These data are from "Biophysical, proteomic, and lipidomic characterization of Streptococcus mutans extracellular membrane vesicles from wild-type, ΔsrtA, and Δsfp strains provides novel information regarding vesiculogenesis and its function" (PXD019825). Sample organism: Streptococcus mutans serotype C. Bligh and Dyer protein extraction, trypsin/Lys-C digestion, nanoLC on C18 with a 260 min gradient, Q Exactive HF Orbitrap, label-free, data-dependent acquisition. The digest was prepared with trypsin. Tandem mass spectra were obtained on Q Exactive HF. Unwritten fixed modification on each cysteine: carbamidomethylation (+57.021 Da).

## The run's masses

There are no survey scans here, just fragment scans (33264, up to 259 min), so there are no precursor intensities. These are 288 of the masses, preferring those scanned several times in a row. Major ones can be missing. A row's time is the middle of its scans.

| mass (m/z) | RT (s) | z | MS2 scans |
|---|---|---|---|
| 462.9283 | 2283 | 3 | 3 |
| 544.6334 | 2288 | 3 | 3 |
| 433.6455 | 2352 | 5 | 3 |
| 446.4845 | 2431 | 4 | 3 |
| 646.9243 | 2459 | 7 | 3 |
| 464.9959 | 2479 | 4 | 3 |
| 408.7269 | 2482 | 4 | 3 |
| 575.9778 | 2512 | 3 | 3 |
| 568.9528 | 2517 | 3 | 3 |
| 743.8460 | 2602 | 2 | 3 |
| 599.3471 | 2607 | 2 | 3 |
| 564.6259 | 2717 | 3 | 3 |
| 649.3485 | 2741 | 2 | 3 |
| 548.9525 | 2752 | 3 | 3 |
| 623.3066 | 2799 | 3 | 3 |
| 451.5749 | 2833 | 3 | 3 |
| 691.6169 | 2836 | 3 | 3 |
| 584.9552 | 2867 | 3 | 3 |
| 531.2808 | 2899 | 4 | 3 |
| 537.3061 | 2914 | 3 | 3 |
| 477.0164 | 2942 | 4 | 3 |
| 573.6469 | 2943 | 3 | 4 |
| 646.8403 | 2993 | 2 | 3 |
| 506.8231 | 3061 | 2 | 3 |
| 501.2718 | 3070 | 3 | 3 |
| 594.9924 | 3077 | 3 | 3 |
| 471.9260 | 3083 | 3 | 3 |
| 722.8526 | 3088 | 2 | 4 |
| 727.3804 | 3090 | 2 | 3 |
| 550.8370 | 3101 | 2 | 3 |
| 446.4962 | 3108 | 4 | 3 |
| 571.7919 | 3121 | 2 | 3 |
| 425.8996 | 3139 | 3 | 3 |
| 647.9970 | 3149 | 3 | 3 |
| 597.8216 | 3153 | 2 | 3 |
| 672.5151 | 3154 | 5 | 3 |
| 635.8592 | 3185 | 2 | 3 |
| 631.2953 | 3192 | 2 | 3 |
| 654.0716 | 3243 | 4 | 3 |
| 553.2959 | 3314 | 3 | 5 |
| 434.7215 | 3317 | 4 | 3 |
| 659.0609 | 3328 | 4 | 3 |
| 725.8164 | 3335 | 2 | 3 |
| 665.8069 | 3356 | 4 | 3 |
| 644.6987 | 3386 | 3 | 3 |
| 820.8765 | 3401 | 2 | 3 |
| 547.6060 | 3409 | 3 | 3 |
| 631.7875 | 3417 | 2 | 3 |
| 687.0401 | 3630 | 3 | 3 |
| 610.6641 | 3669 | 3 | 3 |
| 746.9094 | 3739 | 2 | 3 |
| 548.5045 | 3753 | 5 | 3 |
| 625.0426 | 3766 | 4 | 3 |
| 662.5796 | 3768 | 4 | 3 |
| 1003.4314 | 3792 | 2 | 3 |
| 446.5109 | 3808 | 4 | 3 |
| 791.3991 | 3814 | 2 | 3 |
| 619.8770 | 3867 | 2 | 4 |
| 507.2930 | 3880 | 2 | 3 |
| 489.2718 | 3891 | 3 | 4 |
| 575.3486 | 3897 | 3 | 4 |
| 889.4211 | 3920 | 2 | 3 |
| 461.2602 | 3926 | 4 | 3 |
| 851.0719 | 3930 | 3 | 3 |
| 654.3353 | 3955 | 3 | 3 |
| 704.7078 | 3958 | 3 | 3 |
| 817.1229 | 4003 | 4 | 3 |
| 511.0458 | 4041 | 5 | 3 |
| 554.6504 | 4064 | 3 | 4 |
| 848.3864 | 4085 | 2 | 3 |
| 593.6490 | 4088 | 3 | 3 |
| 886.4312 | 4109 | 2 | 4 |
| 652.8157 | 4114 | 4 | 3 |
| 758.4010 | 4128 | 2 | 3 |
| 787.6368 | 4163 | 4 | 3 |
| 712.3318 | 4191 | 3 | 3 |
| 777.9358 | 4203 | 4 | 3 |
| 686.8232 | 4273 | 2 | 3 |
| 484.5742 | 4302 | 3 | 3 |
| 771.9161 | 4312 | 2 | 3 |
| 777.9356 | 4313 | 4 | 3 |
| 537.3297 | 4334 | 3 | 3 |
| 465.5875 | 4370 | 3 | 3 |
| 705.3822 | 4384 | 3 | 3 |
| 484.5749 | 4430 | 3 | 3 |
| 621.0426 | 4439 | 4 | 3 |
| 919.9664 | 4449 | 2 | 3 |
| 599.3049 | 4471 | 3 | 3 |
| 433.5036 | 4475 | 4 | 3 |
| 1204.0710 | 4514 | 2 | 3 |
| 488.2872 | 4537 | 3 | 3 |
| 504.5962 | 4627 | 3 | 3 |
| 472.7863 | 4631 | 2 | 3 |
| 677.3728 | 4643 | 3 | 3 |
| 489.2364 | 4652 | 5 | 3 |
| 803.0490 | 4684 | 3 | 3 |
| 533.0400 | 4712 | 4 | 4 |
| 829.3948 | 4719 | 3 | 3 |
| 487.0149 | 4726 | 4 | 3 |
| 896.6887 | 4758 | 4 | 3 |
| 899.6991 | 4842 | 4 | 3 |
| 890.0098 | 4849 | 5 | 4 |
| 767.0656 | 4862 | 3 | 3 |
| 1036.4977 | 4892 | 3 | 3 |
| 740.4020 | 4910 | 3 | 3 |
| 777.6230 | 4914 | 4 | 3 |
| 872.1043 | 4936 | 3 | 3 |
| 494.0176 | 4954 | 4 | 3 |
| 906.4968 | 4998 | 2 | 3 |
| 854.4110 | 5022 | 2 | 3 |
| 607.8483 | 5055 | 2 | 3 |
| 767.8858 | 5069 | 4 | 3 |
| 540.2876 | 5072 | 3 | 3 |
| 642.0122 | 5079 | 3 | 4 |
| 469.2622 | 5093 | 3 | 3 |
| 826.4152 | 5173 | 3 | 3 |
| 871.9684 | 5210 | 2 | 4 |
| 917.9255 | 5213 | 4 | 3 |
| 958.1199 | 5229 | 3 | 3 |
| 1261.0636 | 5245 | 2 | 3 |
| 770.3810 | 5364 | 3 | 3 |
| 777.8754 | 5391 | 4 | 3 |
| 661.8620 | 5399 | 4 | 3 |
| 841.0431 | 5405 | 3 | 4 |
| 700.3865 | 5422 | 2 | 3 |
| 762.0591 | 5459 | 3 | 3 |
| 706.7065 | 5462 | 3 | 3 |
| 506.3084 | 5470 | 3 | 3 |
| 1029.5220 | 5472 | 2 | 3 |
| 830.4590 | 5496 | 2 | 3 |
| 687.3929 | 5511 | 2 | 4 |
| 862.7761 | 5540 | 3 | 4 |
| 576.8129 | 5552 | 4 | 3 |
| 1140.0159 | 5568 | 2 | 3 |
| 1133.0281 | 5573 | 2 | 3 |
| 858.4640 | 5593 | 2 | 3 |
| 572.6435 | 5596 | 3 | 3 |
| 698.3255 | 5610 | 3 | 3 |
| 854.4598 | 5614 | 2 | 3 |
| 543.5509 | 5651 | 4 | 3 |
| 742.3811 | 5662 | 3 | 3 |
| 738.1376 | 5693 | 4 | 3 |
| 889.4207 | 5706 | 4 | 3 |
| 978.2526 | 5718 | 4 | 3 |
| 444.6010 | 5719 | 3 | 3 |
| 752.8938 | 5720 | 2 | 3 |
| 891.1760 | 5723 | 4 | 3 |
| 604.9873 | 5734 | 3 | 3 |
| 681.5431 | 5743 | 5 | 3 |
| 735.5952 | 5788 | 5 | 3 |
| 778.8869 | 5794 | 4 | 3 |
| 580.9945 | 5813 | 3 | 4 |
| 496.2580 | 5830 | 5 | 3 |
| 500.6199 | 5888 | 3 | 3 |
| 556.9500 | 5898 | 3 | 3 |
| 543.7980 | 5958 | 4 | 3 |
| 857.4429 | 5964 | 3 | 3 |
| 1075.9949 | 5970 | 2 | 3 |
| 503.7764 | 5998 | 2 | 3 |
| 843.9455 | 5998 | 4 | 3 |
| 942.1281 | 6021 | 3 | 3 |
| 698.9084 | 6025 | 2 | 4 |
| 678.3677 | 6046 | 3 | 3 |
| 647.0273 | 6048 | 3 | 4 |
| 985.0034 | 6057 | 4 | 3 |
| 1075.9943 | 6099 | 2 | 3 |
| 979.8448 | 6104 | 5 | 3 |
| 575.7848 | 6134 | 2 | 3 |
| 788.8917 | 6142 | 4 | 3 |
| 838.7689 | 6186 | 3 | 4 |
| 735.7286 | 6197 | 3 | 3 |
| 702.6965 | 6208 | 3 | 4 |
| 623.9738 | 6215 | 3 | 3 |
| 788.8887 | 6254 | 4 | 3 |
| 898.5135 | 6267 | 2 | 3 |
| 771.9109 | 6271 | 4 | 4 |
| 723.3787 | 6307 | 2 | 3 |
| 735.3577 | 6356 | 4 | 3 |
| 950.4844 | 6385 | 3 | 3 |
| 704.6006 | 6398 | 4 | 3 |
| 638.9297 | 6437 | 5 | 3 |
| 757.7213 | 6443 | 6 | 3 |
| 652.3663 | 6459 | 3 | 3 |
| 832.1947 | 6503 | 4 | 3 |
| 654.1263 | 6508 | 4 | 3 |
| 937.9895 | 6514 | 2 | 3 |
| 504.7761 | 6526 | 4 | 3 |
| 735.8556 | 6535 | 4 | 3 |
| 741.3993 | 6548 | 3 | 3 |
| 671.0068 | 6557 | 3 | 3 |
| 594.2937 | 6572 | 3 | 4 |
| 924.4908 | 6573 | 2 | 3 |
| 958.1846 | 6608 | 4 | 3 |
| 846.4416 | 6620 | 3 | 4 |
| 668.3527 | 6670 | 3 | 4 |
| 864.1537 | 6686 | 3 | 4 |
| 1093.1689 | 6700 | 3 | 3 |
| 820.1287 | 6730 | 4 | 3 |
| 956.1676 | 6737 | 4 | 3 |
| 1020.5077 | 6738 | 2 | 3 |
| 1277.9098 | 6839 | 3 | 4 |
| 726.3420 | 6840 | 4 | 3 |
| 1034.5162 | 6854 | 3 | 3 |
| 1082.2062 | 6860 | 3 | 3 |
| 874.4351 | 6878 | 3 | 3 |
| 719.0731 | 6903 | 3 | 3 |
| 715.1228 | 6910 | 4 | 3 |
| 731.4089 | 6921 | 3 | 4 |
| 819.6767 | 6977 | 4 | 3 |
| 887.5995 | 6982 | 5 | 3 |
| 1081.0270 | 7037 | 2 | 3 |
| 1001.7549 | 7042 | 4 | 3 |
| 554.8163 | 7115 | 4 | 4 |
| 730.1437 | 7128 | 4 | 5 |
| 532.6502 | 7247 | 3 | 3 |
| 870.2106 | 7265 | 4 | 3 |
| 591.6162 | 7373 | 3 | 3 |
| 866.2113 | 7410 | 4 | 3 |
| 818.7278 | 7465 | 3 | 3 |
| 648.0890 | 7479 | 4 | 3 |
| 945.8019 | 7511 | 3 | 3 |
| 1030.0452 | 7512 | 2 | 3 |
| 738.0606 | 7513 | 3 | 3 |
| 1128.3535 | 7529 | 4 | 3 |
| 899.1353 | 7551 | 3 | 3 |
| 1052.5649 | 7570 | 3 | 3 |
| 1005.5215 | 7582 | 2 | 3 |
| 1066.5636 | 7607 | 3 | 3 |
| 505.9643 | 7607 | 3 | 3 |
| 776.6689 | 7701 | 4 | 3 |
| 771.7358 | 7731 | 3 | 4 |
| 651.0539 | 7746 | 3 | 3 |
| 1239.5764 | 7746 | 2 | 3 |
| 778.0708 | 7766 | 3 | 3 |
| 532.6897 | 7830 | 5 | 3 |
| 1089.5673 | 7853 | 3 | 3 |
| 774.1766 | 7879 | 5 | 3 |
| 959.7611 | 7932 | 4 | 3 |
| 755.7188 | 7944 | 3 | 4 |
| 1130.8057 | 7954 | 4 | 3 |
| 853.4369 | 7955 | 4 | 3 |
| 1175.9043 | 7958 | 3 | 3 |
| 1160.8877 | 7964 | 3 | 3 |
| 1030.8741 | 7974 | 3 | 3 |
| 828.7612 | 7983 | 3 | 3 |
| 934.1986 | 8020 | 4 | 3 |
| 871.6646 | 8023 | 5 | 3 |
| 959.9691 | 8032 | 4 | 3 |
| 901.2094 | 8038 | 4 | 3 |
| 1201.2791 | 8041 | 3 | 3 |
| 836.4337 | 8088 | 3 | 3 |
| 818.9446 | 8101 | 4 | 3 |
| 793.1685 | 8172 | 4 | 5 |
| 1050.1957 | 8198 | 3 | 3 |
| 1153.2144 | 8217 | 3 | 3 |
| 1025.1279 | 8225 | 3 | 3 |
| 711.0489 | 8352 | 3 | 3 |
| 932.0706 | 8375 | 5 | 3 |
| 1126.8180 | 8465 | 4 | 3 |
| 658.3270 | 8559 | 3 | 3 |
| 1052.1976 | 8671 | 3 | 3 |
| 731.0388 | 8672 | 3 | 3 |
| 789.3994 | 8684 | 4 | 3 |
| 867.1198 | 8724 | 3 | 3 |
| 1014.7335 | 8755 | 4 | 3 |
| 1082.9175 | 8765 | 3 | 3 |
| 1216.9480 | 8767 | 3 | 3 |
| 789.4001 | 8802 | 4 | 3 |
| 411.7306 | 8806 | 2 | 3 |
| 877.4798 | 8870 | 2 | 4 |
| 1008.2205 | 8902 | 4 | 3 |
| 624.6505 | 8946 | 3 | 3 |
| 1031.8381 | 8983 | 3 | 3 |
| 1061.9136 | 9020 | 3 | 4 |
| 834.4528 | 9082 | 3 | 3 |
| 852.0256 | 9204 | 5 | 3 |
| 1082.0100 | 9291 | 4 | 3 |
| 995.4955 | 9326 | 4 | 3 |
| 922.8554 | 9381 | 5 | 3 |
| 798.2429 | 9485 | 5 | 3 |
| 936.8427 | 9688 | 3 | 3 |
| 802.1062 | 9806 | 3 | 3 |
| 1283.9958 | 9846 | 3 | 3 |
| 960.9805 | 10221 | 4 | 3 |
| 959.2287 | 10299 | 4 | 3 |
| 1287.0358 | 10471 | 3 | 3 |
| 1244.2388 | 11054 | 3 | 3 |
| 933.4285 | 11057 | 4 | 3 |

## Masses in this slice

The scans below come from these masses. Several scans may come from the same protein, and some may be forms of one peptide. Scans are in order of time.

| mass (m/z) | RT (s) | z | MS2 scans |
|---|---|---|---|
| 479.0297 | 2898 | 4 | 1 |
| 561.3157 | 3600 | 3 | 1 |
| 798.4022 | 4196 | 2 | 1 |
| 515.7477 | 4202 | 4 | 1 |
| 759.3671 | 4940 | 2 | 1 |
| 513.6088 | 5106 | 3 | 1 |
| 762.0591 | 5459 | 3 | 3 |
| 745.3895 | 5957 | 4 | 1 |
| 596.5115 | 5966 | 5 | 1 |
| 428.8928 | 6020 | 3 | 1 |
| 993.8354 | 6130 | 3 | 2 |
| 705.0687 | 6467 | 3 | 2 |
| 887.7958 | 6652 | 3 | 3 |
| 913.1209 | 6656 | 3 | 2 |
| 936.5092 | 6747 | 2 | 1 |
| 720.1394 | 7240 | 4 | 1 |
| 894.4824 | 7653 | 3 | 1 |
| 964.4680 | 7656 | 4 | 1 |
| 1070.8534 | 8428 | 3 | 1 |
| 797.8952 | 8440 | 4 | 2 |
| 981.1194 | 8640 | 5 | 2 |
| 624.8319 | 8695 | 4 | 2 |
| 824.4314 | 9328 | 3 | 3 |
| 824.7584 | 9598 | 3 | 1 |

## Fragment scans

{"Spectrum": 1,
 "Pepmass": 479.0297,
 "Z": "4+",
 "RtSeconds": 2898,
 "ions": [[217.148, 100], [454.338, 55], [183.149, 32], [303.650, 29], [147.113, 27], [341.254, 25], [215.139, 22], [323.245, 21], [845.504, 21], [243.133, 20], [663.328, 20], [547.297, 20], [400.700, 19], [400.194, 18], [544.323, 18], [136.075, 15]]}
Match: KIVLENEIETQKELVK
Estimated probability: 90%
Annotation: 454.338 is b4, 147.113 is y1, 341.254 is b3, 323.245 is b3-H2O, 845.504 is y7, 544.323 is y9^2+

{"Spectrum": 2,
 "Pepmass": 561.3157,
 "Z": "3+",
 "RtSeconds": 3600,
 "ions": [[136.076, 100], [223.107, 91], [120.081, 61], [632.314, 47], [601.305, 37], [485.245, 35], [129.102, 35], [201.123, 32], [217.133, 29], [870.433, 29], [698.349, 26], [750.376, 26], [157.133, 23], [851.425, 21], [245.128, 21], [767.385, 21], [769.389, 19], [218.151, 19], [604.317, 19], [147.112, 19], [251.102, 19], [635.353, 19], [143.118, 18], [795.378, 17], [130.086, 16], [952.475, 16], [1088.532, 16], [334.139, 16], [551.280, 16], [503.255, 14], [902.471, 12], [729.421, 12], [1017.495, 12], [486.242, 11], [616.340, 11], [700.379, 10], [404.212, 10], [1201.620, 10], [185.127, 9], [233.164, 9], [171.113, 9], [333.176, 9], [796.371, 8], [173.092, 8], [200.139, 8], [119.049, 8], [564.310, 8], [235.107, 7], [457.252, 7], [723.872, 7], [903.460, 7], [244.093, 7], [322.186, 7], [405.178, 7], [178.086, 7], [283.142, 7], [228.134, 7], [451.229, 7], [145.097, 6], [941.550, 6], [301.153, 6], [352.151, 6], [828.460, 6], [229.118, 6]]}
Match: DINEVGIIKVPASNGR
Estimated probability: 90%
Annotation: 601.305 is y6, 201.123 is a2, 486.242 is y5-H2O, 700.379 is y7, 941.550 is y9, 301.153 is y6^2+, 828.460 is y8, 229.118 is b2
Probably mixed in: SYTAFFADAK/2 at m/z 560.77, with 147.112 is y1, 218.151 is y2, 251.102 is b2, 333.176 is y3, 352.151 is b3, 404.212 is y4, 551.280 is y5, 698.349 is y6, 769.389 is y7, 870.433 is y8

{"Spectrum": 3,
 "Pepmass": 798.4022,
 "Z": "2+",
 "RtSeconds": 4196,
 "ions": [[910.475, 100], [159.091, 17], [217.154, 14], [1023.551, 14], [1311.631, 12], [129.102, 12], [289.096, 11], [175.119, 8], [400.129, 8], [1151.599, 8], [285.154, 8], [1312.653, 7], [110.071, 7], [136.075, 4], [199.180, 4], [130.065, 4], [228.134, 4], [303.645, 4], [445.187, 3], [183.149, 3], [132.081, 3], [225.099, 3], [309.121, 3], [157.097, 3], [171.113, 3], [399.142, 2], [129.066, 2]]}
Match: GVQCQIPVQTYFR
Estimated probability: 99%
Annotation: 910.475 is y7, 1023.551 is y8, 1311.631 is y10, 129.102 is a2, 289.096 is QC internal, 175.119 is y1, 1151.599 is y9, 285.154 is b3, 136.075 is imm Y, 228.134 is VQ internal, 445.187 is b4, 157.097 is b2

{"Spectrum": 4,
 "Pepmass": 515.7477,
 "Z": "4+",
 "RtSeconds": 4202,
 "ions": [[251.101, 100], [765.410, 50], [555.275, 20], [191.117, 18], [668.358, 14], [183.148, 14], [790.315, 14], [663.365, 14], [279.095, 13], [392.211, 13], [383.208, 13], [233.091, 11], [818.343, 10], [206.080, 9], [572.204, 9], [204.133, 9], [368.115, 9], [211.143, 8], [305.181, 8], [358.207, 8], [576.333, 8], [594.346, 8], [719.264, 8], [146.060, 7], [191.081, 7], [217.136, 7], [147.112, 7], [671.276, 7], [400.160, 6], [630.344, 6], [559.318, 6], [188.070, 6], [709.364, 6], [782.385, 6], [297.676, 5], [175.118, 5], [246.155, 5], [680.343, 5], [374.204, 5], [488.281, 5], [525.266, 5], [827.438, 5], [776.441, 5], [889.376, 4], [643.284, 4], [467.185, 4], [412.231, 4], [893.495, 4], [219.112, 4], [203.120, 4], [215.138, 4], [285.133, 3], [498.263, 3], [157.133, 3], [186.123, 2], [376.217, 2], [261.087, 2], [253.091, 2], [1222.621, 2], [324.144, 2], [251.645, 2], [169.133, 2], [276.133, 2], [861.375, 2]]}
Match: DYAFGFHDDVKPLYSTGK
Estimated probability: 99%
Annotation: 251.101 is a2, 765.410 is y7, 555.275 is y5, 191.117 is AF-CO internal, 668.358 is y6, 183.148 is PL-CO internal, 279.095 is b2, 392.211 is y4, 383.208 is y7^2+, 204.133 is y2, 368.115 is HDD internal, 211.143 is PL internal, 305.181 is y3, 147.112 is y1, 400.160 is FHD internal, 782.385 is y14^2+, 680.343 is y12^2+, 374.204 is y4-H2O, 488.281 is y9-NH3^2+, 467.185 is HDDV internal, 893.495 is y8, 219.112 is AF internal, 285.133 is FH internal, 186.123 is y2-H2O, 261.087 is b2-H2O, 253.091 is HD internal, 1222.621 is y11, 276.133 is AFG internal
Probably mixed in: IATEAGINLSSLTQK/3 at m/z 515.95, with 376.217 is y3, 576.333 is y5, 663.365 is y6, 776.441 is y7

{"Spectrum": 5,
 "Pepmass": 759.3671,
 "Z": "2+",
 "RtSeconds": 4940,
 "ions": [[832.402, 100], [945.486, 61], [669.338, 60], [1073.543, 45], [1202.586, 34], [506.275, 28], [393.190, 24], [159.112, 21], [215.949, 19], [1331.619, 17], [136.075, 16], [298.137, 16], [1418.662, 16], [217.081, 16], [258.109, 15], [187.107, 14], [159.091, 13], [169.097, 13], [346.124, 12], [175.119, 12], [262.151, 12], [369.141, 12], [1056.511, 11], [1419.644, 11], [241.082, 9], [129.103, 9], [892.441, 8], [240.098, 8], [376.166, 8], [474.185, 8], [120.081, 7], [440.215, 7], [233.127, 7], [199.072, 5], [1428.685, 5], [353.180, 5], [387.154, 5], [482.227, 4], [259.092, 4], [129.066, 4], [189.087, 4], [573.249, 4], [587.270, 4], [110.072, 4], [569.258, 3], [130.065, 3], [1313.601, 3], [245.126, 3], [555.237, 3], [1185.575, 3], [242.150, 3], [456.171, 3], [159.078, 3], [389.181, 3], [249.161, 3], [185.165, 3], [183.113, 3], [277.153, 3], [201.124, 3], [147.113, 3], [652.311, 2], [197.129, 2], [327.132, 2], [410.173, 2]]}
Match: VSEEQLYYIMSR
Estimated probability: 99%
Annotation: 832.402 is y6, 945.486 is y7, 669.338 is y5, 1073.543 is y8, 1202.586 is y9, 506.275 is y4, 393.190 is y3, 159.112 is a2, 1331.619 is y10, 136.075 is imm Y, 298.137 is b3-H2O, 1418.662 is y11, 217.081 is SE internal, 258.109 is EQ internal, 187.107 is b2, 169.097 is b2-H2O, 346.124 is SEE internal, 175.119 is y1, 262.151 is y2, 369.141 is EEQ-H2O internal, 1056.511 is y8-NH3, 241.082 is EE-H2O internal, 240.098 is EQ-H2O internal, 376.166 is y3-NH3, 474.185 is SEEQ internal, 440.215 is LYY internal, 199.072 is SE-H2O internal, 387.154 is EEQ internal, 259.092 is EE internal, 189.087 is SE-CO internal, 573.249 is b5, 245.126 is y2-NH3, 555.237 is b5-H2O, 242.150 is QL internal, 249.161 is LY-CO internal, 277.153 is LY internal, 652.311 is y5-NH3, 327.132 is YY internal

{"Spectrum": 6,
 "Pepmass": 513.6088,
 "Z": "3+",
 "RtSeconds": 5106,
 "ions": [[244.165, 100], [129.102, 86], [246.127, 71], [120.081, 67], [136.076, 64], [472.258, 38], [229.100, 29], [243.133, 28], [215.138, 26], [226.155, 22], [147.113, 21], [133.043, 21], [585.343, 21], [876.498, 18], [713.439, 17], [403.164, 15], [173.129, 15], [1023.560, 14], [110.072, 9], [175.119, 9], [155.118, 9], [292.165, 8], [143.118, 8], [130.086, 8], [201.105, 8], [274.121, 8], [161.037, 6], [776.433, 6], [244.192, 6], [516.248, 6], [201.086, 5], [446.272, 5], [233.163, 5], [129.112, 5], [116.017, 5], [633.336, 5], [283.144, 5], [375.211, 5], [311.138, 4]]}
Match: CLELFYKLPMPK
Estimated probability: 99%
Annotation: 244.165 is y2, 129.102 is y1-H2O, 246.127 is a2, 120.081 is imm F, 136.076 is imm Y, 472.258 is y4, 229.100 is PM internal, 243.133 is LE internal, 215.138 is LE-CO internal, 226.155 is y2-H2O, 147.113 is y1, 133.043 is a1, 585.343 is y5, 876.498 is y7, 713.439 is y6, 403.164 is b3, 1023.560 is y8, 292.165 is YK internal, 130.086 is y1-NH3, 201.105 is PM-CO internal, 274.121 is b2, 516.248 is b4, 283.144 is FY-CO internal, 311.138 is FY internal

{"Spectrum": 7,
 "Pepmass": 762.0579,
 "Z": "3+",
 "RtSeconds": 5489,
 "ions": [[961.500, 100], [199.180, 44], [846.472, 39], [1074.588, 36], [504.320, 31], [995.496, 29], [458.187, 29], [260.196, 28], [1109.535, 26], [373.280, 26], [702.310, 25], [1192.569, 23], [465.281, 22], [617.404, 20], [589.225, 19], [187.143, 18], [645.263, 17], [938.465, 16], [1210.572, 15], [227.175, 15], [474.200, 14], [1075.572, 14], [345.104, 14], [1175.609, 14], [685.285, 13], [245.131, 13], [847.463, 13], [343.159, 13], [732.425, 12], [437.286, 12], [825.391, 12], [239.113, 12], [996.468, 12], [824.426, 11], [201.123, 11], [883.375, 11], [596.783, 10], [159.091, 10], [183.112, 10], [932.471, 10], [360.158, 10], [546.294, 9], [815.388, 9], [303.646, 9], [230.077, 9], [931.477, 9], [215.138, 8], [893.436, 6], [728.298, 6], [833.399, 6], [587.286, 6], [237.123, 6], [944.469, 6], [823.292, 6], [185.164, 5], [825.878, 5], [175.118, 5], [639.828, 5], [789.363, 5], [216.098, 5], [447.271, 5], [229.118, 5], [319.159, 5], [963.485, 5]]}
Match: YLNTEFDIVDICLNSRGVR
Estimated probability: 30%
Other contenders: anything else (prob. 70%)
Annotation: 961.500 is y8, 1074.588 is y9, 995.496 is y17-H2O^2+, 1192.569 is b10-H2O, 938.465 is y16-H2O^2+, 1210.572 is b10, 996.468 is b8, 883.375 is b7, 944.469 is y8-NH3, 175.118 is y1

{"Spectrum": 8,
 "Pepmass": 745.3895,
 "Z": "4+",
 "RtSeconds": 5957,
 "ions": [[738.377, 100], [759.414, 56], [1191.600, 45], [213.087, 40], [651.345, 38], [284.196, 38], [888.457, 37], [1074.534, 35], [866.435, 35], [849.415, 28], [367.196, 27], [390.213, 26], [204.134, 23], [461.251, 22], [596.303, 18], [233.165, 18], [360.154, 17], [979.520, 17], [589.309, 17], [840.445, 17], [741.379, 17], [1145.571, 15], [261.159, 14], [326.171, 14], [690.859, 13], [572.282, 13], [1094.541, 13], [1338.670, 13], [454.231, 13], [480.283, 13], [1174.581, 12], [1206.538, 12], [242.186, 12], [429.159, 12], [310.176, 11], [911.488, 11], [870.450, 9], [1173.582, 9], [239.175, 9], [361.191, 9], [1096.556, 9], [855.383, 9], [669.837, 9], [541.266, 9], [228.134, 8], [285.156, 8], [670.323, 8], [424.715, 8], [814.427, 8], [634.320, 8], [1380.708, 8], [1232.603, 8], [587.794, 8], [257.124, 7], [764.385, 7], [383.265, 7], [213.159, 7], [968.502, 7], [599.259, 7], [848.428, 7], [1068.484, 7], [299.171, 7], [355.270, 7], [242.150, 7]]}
Match: IKAPESDVAGQANVFIFPDLQSGNIGYK
Estimated probability: 99%
Annotation: 738.377 is y7, 1191.600 is y11, 213.087 is PD internal, 651.345 is y6, 866.435 is y8, 849.415 is y8-NH3, 367.196 is y3, 596.303 is y11^2+, 360.154 is FPD internal, 979.520 is y9, 840.445 is b8, 741.379 is b7, 261.159 is b5-H2O^2+, 326.171 is PDL internal, 690.859 is b14^2+, 1094.541 is y10, 1338.670 is y12, 454.231 is PDLQ internal, 480.283 is y4, 1174.581 is y11-NH3, 242.186 is b2, 429.159 is PESD internal, 310.176 is y2, 911.488 is b9, 1173.582 is y11-H2O, 1096.556 is b11, 669.837 is y12^2+, 228.134 is NI internal, 285.156 is ANV internal, 424.715 is y8-H2O^2+, 634.320 is y6-NH3, 1380.708 is b14, 587.794 is y11-NH3^2+, 257.124 is AGQ internal, 764.385 is b15^2+, 968.502 is b10, 848.428 is y8-H2O, 242.150 is LQ internal
Probably mixed in: VAIVTDTGGVDDKSFNQSAWEGLQAWGK/4 at m/z 745.61, with 204.134 is y2, 284.196 is b3, 383.265 is b4, 390.213 is y3, 461.251 is y4, 589.309 is y5, 759.414 is y7, 814.427 is b9, 888.457 is y8, 1074.534 is y9, 1145.571 is y10, 1232.603 is y11

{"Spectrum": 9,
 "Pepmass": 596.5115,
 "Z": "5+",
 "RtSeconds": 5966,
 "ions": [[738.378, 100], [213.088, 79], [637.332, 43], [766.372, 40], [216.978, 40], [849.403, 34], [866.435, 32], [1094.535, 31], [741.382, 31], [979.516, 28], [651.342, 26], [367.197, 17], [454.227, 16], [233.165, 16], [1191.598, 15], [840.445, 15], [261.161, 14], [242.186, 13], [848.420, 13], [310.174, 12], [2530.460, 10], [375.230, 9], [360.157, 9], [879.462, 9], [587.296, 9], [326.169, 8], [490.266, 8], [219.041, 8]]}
Same neutral mass as scan 8, at another charge and at about the same time. Shared peaks include that scan's y2, y3, y6, y7, y8, y9, y10 and y11.
Match: IKAPESDVAGQANVFIFPDLQSGNIGYK
Estimated probability: 90%
Annotation: 738.378 is y7, 213.088 is PD internal, 849.403 is y8-NH3, 866.435 is y8, 1094.535 is y10, 741.382 is b7, 979.516 is y9, 651.342 is y6, 367.197 is y3, 454.227 is PDLQ internal, 1191.598 is y11, 840.445 is b8, 261.161 is b5-H2O^2+, 242.186 is b2, 848.420 is y8-H2O, 310.174 is y2, 360.157 is FPD internal, 587.296 is y11-H2O^2+, 326.169 is PDL internal, 490.266 is y9^2+

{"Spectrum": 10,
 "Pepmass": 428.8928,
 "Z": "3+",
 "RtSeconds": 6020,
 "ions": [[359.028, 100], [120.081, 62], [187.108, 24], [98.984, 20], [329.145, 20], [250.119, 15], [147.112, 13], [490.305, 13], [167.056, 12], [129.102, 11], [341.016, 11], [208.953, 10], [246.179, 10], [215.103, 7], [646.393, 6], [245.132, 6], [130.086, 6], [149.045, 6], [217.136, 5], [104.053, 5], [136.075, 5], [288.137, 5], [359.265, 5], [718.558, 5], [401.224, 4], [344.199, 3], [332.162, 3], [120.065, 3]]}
Match: DVNYFGVMLVK
Estimated probability: 99%
Annotation: 120.081 is imm F, 187.108 is a2, 329.145 is b3, 147.112 is y1, 490.305 is y4, 129.102 is y1-H2O, 246.179 is y2, 215.103 is b2, 646.393 is y6, 245.132 is ML internal, 130.086 is y1-NH3, 217.136 is ML-CO internal, 104.053 is imm M, 136.075 is imm Y, 288.137 is GVM internal, 359.265 is y3, 344.199 is VML internal

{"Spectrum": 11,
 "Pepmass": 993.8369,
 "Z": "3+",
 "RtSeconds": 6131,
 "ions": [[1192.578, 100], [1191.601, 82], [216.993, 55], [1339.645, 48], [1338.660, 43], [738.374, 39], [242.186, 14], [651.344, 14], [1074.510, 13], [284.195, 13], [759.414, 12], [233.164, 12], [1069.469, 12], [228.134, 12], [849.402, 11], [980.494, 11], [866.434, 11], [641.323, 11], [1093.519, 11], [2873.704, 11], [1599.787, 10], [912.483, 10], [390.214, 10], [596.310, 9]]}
Match: IKAPESDVAGQANVFIFPDLQ(deam)SGNIGYK
Estimated probability: 35%
Other contenders: IKAPESDVAGQANVFIFPDLQSGNIGYK at M+1 (prob. 20%); IKAPESDVAGQAN(deam)VFIFPDLQSGNIGYK (prob. 5%); anything else (prob. 40%)
Annotation for the leading candidate: 1192.578 is y11, 1339.645 is y12, 738.374 is y7, 242.186 is b2, 651.344 is y6, 228.134 is NI internal, 849.402 is y8-H2O, 980.494 is y9, 641.323 is b13^2+, 1599.787 is y14

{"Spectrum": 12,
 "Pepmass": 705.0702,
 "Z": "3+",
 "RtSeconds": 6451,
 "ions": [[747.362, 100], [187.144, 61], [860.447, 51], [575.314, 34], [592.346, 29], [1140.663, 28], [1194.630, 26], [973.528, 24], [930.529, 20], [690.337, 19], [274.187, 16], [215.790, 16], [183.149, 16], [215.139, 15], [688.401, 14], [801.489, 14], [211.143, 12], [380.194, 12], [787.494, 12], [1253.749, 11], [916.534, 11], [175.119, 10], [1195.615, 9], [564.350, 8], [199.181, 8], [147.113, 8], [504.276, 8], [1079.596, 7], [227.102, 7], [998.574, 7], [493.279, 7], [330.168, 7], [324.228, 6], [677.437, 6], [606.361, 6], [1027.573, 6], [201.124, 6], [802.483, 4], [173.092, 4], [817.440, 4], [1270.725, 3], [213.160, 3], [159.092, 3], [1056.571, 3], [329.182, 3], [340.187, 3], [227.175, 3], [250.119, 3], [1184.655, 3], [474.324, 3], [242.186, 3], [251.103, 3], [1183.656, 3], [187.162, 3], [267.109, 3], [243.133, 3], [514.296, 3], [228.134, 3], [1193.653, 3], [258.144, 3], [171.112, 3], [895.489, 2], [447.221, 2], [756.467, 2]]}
Match: LKFEGLIEPIILGDATEVR
Estimated probability: 99%
Annotation: 747.362 is y7, 860.447 is y8, 575.314 is b5, 1140.663 is b10, 973.528 is y9, 930.529 is b8, 690.337 is y6, 274.187 is y2, 183.149 is PI-CO internal, 215.139 is IE-CO internal, 688.401 is b6, 801.489 is b7, 211.143 is PI internal, 1253.749 is b11, 175.119 is y1, 199.181 is LI-CO internal, 504.276 is y4, 227.102 is EP internal, 330.168 is TEV internal, 324.228 is PII internal, 1027.573 is b9, 173.092 is AT internal, 340.187 is IEP internal, 227.175 is LI internal, 1184.655 is y11 isotope, 242.186 is b2, 1183.656 is y11, 243.133 is IE internal, 514.296 is b9^2+, 171.112 is GL internal, 447.221 is FEGL internal

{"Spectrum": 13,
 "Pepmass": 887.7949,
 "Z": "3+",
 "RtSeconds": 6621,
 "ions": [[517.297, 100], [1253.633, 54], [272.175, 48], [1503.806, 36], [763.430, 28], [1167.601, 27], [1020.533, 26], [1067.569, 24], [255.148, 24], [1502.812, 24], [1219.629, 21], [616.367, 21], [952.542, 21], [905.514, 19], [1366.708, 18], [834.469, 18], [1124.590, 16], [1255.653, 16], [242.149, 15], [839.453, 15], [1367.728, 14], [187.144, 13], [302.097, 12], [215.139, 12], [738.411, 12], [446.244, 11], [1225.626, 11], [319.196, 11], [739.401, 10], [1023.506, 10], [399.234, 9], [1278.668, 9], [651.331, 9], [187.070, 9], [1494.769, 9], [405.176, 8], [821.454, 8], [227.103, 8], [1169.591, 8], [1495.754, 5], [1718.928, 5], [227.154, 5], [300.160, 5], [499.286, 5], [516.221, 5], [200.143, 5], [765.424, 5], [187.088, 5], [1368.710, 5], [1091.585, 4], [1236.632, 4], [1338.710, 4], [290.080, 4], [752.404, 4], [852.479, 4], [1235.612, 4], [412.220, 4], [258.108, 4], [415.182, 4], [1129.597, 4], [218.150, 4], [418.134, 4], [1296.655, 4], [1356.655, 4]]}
Match: ELRPEITLDGELQFDAAFVPTTAK
Estimated probability: 99%
Annotation: 517.297 is y5, 1253.633 is b11, 763.430 is y7, 1167.601 is y11, 1020.533 is y10, 1067.569 is b9, 616.367 is y6, 952.542 is b8, 905.514 is y9, 1366.708 is b12, 834.469 is y8, 1124.590 is b10, 242.149 is LQ internal, 839.453 is b7, 302.097 is DGE internal, 215.139 is a2, 738.411 is b6, 319.196 is y3, 1023.506 is b18^2+, 399.234 is b3, 187.070 is GE internal, 1494.769 is b13, 405.176 is FDAA internal, 821.454 is b7-H2O, 227.103 is PE internal, 499.286 is y5-H2O, 1235.612 is b11-H2O, 258.108 is DAA internal, 415.182 is LDGE internal, 218.150 is y2

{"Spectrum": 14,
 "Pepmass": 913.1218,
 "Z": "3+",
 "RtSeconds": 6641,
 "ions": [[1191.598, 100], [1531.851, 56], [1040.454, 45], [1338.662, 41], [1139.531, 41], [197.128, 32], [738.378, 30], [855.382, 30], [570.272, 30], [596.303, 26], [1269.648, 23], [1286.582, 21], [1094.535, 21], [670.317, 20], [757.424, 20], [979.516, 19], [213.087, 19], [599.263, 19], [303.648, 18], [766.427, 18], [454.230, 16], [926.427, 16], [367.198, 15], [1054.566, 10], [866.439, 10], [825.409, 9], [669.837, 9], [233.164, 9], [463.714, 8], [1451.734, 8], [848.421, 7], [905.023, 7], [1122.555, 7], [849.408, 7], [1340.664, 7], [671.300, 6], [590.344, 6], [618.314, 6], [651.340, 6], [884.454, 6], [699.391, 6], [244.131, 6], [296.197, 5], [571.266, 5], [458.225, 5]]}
Relative to scan 9, the neutral mass is about 241.18 Da lighter. The peaks in common include scan 9's y3, y6, y7, y8, y9, y10 and y11. Shifted by that mass: that scan's b8 to 599.263 (b6 here).
Match: APESDVAGQANVFIFPDLQSGNIGYK
Estimated probability: 98%
Annotation: 1191.598 is y11, 1040.454 is b11, 1338.662 is y12, 1139.531 is b12, 738.378 is y7, 855.382 is b9, 596.303 is y11^2+, 1286.582 is b13, 1094.535 is y10, 670.317 is b7, 979.516 is y9, 213.087 is PD internal, 599.263 is b6, 454.230 is PDLQ internal, 926.427 is b10, 367.198 is y3, 866.439 is y8, 669.837 is y12^2+, 1451.734 is y13, 848.421 is y8-H2O, 849.408 is y8-NH3, 651.340 is y6

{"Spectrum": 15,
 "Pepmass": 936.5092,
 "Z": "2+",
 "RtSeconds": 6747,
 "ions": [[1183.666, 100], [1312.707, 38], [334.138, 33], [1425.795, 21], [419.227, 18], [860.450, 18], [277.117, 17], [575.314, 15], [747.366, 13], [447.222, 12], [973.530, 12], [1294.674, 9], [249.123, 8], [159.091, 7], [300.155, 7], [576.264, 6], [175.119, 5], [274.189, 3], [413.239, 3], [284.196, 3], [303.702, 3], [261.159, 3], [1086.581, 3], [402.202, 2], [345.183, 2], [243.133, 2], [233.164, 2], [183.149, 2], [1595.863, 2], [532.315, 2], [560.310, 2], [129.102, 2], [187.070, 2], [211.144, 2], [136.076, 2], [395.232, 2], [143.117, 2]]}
Relative to scan 12, this peptide measures about 241.18 Da lighter. Recurring here: that scan's y1, y2, y7, y8, y9 and y11. Shifted by that mass: that scan's b5 to 334.138 (b3 here), b6 to 447.222 (b4 here), b7 to 560.310 (b5 here).
Match: FEGLIEPIILGDATEVR
Estimated probability: 99%
Annotation: 1183.666 is y11, 1312.707 is y12, 334.138 is b3, 1425.795 is y13, 419.227 is a4, 860.450 is y8, 277.117 is b2, 575.314 is y5, 747.366 is y7, 447.222 is b4, 973.530 is y9, 249.123 is a2, 300.155 is EGL internal, 175.119 is y1, 274.189 is y2, 413.239 is EGLI internal, 284.196 is GLI internal, 243.133 is IE internal, 183.149 is PI-CO internal, 532.315 is a5, 560.310 is b5, 187.070 is EG internal, 211.144 is PI internal

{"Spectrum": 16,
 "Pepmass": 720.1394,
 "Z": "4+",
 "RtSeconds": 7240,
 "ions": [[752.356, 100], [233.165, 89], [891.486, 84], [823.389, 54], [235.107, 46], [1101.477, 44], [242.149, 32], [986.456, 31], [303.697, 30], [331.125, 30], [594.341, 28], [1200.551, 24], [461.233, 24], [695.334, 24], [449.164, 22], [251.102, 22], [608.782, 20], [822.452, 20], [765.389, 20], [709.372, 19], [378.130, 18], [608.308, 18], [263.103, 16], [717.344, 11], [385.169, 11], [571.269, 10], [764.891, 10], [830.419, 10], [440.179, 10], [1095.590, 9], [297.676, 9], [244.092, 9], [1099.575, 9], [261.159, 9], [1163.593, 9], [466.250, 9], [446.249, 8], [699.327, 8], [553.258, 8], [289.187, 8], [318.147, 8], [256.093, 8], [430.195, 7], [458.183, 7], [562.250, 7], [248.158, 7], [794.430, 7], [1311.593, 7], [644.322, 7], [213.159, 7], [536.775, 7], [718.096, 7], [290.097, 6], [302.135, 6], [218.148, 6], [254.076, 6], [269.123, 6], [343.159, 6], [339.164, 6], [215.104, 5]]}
Match: FISDQVAGLEHLIHIDVVPGNSYLLK
Estimated probability: 60%
Other contenders: anything else (prob. 40%)
Annotation: 233.165 is a2, 891.486 is y8, 261.159 is b2, 446.249 is y8^2+, 794.430 is y7
Probably mixed in: SVDSSIQIQVDYAGSFGDAAK/3 at m/z 720.01, with 218.148 is y2, 289.187 is y3, 302.135 is b3, 461.233 is y5, 608.308 is y6, 695.334 is y7, 717.344 is b7, 752.356 is y8, 823.389 is y9, 986.456 is y10, 1101.477 is y11, 1200.551 is y12

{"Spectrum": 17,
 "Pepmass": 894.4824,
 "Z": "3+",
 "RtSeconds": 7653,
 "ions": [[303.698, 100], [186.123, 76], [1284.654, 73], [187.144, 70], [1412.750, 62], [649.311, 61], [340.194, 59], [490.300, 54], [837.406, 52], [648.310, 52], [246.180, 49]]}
Match: GKATIEDAEQLLKDVNYFGVMLVK
Estimated probability: 60%
Other contenders: anything else (prob. 40%)
Annotation: 186.123 is b2, 1284.654 is y11, 1412.750 is y12, 340.194 is b4-H2O, 490.300 is y4, 246.180 is y2

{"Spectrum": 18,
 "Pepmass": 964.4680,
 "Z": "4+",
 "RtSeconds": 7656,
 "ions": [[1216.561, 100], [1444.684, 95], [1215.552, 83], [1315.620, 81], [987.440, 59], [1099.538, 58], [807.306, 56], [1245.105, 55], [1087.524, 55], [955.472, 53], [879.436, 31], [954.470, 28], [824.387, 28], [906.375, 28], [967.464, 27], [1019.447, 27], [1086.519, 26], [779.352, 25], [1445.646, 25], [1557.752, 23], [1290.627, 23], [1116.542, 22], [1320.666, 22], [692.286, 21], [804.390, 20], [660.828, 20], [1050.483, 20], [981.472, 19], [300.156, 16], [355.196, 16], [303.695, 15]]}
Match: no peptide assigned

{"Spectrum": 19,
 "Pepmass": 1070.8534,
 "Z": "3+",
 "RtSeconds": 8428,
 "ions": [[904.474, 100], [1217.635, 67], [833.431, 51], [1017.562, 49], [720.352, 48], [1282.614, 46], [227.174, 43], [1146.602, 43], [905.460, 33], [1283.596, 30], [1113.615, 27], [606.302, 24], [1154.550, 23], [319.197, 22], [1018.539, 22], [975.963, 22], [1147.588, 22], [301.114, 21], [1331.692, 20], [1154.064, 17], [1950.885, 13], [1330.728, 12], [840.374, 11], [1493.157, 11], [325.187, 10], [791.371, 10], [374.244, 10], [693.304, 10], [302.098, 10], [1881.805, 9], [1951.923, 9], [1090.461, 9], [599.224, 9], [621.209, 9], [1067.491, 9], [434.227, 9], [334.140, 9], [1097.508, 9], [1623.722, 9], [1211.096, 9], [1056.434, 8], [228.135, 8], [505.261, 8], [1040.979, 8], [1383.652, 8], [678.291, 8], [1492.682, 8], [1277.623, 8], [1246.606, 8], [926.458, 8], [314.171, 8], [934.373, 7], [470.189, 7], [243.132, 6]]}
Match: LIFADCAINIEPDEQELAEIAINTADTAK with a sodium ion in place of a proton (+21.982 Da); the site is not settled
Estimated probability: 90%
Annotation: 904.474 is b8, 1217.635 is y12, 833.431 is y8, 1017.562 is y10, 720.352 is b6, 227.174 is b2, 1146.602 is y11, 606.302 is y6, 319.197 is y3, 975.963 is y18^2+, 1154.064 is y21^2+, 1330.728 is y13, 791.371 is b7, 374.244 is b3, 621.209 is PD(na)EQE internal, 434.227 is y4, 334.140 is FAD internal, 1623.722 is b14, 228.135 is IN internal, 505.261 is y5, 1383.652 is y25^2+, 1492.682 is y27^2+, 314.171 is ELA internal, 243.132 is IE internal

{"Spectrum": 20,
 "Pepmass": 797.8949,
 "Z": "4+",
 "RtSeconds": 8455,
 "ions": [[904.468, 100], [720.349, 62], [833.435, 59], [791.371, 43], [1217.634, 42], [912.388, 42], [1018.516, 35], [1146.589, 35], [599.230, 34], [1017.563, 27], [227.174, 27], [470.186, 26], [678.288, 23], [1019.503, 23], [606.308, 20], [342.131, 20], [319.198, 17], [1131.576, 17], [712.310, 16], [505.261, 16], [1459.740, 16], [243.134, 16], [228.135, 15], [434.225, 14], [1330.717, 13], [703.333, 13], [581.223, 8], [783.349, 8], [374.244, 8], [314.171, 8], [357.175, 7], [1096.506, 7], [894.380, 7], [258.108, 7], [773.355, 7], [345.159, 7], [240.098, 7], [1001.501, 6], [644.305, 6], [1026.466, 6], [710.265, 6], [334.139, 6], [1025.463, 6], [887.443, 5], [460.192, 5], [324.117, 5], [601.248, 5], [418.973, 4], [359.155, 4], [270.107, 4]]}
Against scan 19, this peptide measures about 21.99 Da lighter. The peaks in common include scan 19's y4, y5, y6, y8, y10, y11, y12 and y13.
Match: LIFADCAINIEPDEQELAEIAINTADTAK
Estimated probability: 99%
Annotation: 904.468 is b8, 720.349 is b6, 833.435 is y8, 791.371 is b7, 1217.634 is y12, 1018.516 is b9, 1146.589 is y11, 599.230 is PDEQE internal, 1017.563 is y10, 227.174 is b2, 470.186 is PDEQ internal, 606.308 is y6, 342.131 is EPD internal, 319.198 is y3, 1131.576 is b10, 712.310 is PDEQEL internal, 505.261 is y5, 1459.740 is y14, 243.134 is IE internal, 228.135 is IN internal, 434.225 is y4, 1330.717 is y13, 703.333 is y7-NH3, 374.244 is b3, 314.171 is ELA internal, 357.175 is NIE internal, 258.108 is EQ internal, 773.355 is b7-H2O, 345.159 is CAI internal, 240.098 is EQ-H2O internal, 334.139 is FAD internal, 887.443 is y9-NH3, 324.117 is EPD-H2O internal, 359.155 is ADTA internal

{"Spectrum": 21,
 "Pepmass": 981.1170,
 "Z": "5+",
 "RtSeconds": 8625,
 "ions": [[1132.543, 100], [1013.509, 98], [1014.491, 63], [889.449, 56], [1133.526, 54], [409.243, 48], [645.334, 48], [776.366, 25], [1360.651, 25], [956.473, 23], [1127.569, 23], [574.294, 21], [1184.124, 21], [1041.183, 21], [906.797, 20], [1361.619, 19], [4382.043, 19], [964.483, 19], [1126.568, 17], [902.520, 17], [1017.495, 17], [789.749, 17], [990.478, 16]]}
Match: unknown

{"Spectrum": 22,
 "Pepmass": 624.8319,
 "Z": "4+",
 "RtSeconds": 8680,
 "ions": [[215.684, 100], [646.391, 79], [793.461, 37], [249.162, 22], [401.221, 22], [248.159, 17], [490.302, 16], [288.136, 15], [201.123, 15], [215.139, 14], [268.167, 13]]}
Match: ATIEDAEQLLKDVNYFGVMLVK
Estimated probability: 60%
Other contenders: anything else (prob. 40%)
Annotation: 646.391 is y6, 793.461 is y7, 401.221 is GVML internal, 490.302 is y4, 288.136 is GVM internal, 215.139 is TI internal, 268.167 is b3-H2O

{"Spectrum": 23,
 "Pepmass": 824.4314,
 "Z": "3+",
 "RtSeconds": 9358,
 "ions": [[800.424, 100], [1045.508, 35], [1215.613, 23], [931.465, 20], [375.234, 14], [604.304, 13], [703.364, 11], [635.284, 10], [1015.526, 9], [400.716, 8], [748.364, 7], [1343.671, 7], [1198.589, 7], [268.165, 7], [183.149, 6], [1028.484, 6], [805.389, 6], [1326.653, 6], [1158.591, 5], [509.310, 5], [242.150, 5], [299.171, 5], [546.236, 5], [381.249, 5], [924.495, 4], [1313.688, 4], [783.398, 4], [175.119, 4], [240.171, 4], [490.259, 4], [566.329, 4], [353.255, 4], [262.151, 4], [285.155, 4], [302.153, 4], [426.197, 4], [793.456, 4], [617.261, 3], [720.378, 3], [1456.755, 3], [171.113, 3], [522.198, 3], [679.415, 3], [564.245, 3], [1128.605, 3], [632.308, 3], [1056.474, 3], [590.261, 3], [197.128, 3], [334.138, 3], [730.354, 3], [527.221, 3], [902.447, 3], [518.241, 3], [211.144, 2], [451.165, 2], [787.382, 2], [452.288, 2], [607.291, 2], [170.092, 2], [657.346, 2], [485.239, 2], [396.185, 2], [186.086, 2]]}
Match: LGMFDAIGPILQGLNMPVNDLSR
Estimated probability: 99%
Annotation: 800.424 is y7, 1045.508 is y9, 1215.613 is y11, 931.465 is y8, 375.234 is y3, 604.304 is y5, 635.284 is b6, 1015.526 is b10, 400.716 is y7^2+, 748.364 is b7, 1343.671 is y12, 1198.589 is y11-NH3, 268.165 is IGP internal, 183.149 is PI-CO internal, 1028.484 is y9-NH3, 805.389 is b8, 1326.653 is y12-NH3, 1158.591 is y10, 509.310 is PILQG internal, 242.150 is LQ internal, 299.171 is LQG internal, 546.236 is b5-H2O, 381.249 is IGPI internal, 1313.688 is b13, 783.398 is y7-NH3, 175.119 is y1, 490.259 is y4, 262.151 is y2, 285.155 is GLN internal, 302.153 is b3, 426.197 is PVND internal, 720.378 is a7, 1456.755 is y13, 171.113 is b2, 564.245 is b5, 1128.605 is b11, 197.128 is PV internal, 334.138 is FDA internal, 730.354 is b7-H2O, 902.447 is b9, 211.144 is PI internal, 451.165 is GMFD internal, 787.382 is b8-H2O, 452.288 is PILQ internal, 607.291 is a6, 186.086 is QG internal

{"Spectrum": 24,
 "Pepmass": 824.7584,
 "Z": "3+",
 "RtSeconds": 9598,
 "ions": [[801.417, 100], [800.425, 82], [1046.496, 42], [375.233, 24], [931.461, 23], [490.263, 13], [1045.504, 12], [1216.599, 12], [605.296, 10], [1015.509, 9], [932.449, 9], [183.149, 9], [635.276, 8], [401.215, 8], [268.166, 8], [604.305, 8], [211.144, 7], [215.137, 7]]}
Against scan 23, the neutral mass is about 0.98 Da heavier. The peaks in common include that scan's b6, b10, y3, y4, y5, y7 and y8. Moved by the same mass: that scan's y9 to 1046.496, y11 to 1216.599.
Match: LGMFDAIGPILQGLN(deam)MPVNDLSR
Estimated probability: 75%
Other contenders: LGMFDAIGPILQGLNMPVN(deam)DLSR (prob. 10%)
Annotation for the leading candidate: 800.425 is y7, 1046.496 is y9, 375.233 is y3, 931.461 is y8, 490.263 is y4, 1216.599 is y11, 1015.509 is b10, 183.149 is PI-CO internal, 635.276 is b6, 268.166 is IGP internal, 604.305 is y5, 211.144 is PI internal

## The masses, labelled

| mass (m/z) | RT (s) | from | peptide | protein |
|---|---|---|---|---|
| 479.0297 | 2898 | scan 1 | KIVLENEIETQKELVK | argR |
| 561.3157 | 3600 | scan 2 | DINEVGIIKVPASNGR | argR |
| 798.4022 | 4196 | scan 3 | GVQCQIPVQTYFR | FeS assembly protein SufB (Q8DTP0) |
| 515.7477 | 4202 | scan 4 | DYAFGFHDDVKPLYSTGK | FeS assembly protein SufB (Q8DTP0) |
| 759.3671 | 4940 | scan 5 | VSEEQLYYIMSR | FeS assembly protein SufB (Q8DTP0) |
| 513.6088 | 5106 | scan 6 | CLELFYKLPMPK | FeS assembly protein SufB (Q8DTP0) |
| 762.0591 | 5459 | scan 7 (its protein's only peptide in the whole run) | YLNTEFDIVDICLNSRGVR (only a guess) | Thioesterase (A0AAX1K1U8), if the peptide is right (rests on one peptide) |
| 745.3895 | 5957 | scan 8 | IKAPESDVAGQANVFIFPDLQSGNIGYK | pta |
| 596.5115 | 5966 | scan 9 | IKAPESDVAGQANVFIFPDLQSGNIGYK | pta |
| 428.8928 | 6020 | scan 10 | DVNYFGVMLVK | pta |
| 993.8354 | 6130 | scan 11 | IKAPESDVAGQANVFIFPDLQ(deam)SGNIGYK (only a guess) | pta, if the peptide is right |
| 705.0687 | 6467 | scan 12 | LKFEGLIEPIILGDATEVR | pta |
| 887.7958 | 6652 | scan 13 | ELRPEITLDGELQFDAAFVPTTAK | pta |
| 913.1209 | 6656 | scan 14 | APESDVAGQANVFIFPDLQSGNIGYK | pta |
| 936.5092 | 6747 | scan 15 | FEGLIEPIILGDATEVR | pta |
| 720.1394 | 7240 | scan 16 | FISDQVAGLEHLIHIDVVPGNSYLLK (uncertain) | argR, if the peptide is right |
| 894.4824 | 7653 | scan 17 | GKATIEDAEQLLKDVNYFGVMLVK (uncertain) | pta, if the peptide is right |
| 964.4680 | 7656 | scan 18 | unknown | - |
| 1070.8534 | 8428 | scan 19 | LIFADCAINIEPDEQELAEIAINTADTAK + a sodium ion in place of a proton (+21.982 Da) (site open) | pta |
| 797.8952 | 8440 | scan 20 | LIFADCAINIEPDEQELAEIAINTADTAK | pta |
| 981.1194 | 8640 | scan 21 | unknown | - |
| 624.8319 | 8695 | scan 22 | ATIEDAEQLLKDVNYFGVMLVK (uncertain) | pta, if the peptide is right |
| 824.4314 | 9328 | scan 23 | LGMFDAIGPILQGLNMPVNDLSR | pta |
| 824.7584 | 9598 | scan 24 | LGMFDAIGPILQGLN(deam)MPVNDLSR (site uncertain) | pta |

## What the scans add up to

- Scans 1 and 2: 2 peptides of Arginine repressor (argR, A0AAX1K169). These scans cover residues 12-27 and 44-59 of its 154 residues. Scan 16 may belong here too.
- Scans 3, 4, 5 and 6: 4 peptides of FeS assembly protein SufB (SMU_1293c, Q8DTP0). These scans cover residues 5-22, 49-60, 186-198 and 405-416 of its 460 residues.
- Scans 8, 9, 10, 12, 13, 14, 15, 19, 20, 23 and 24: 8 peptides of Phosphate acetyltransferase (pta, A0AAX1K515). These scans cover residues 38-56, 106-116, 166-194, 230-281 and 286-308 of its 331 residues. Scans 11, 17 and 22 may belong here too.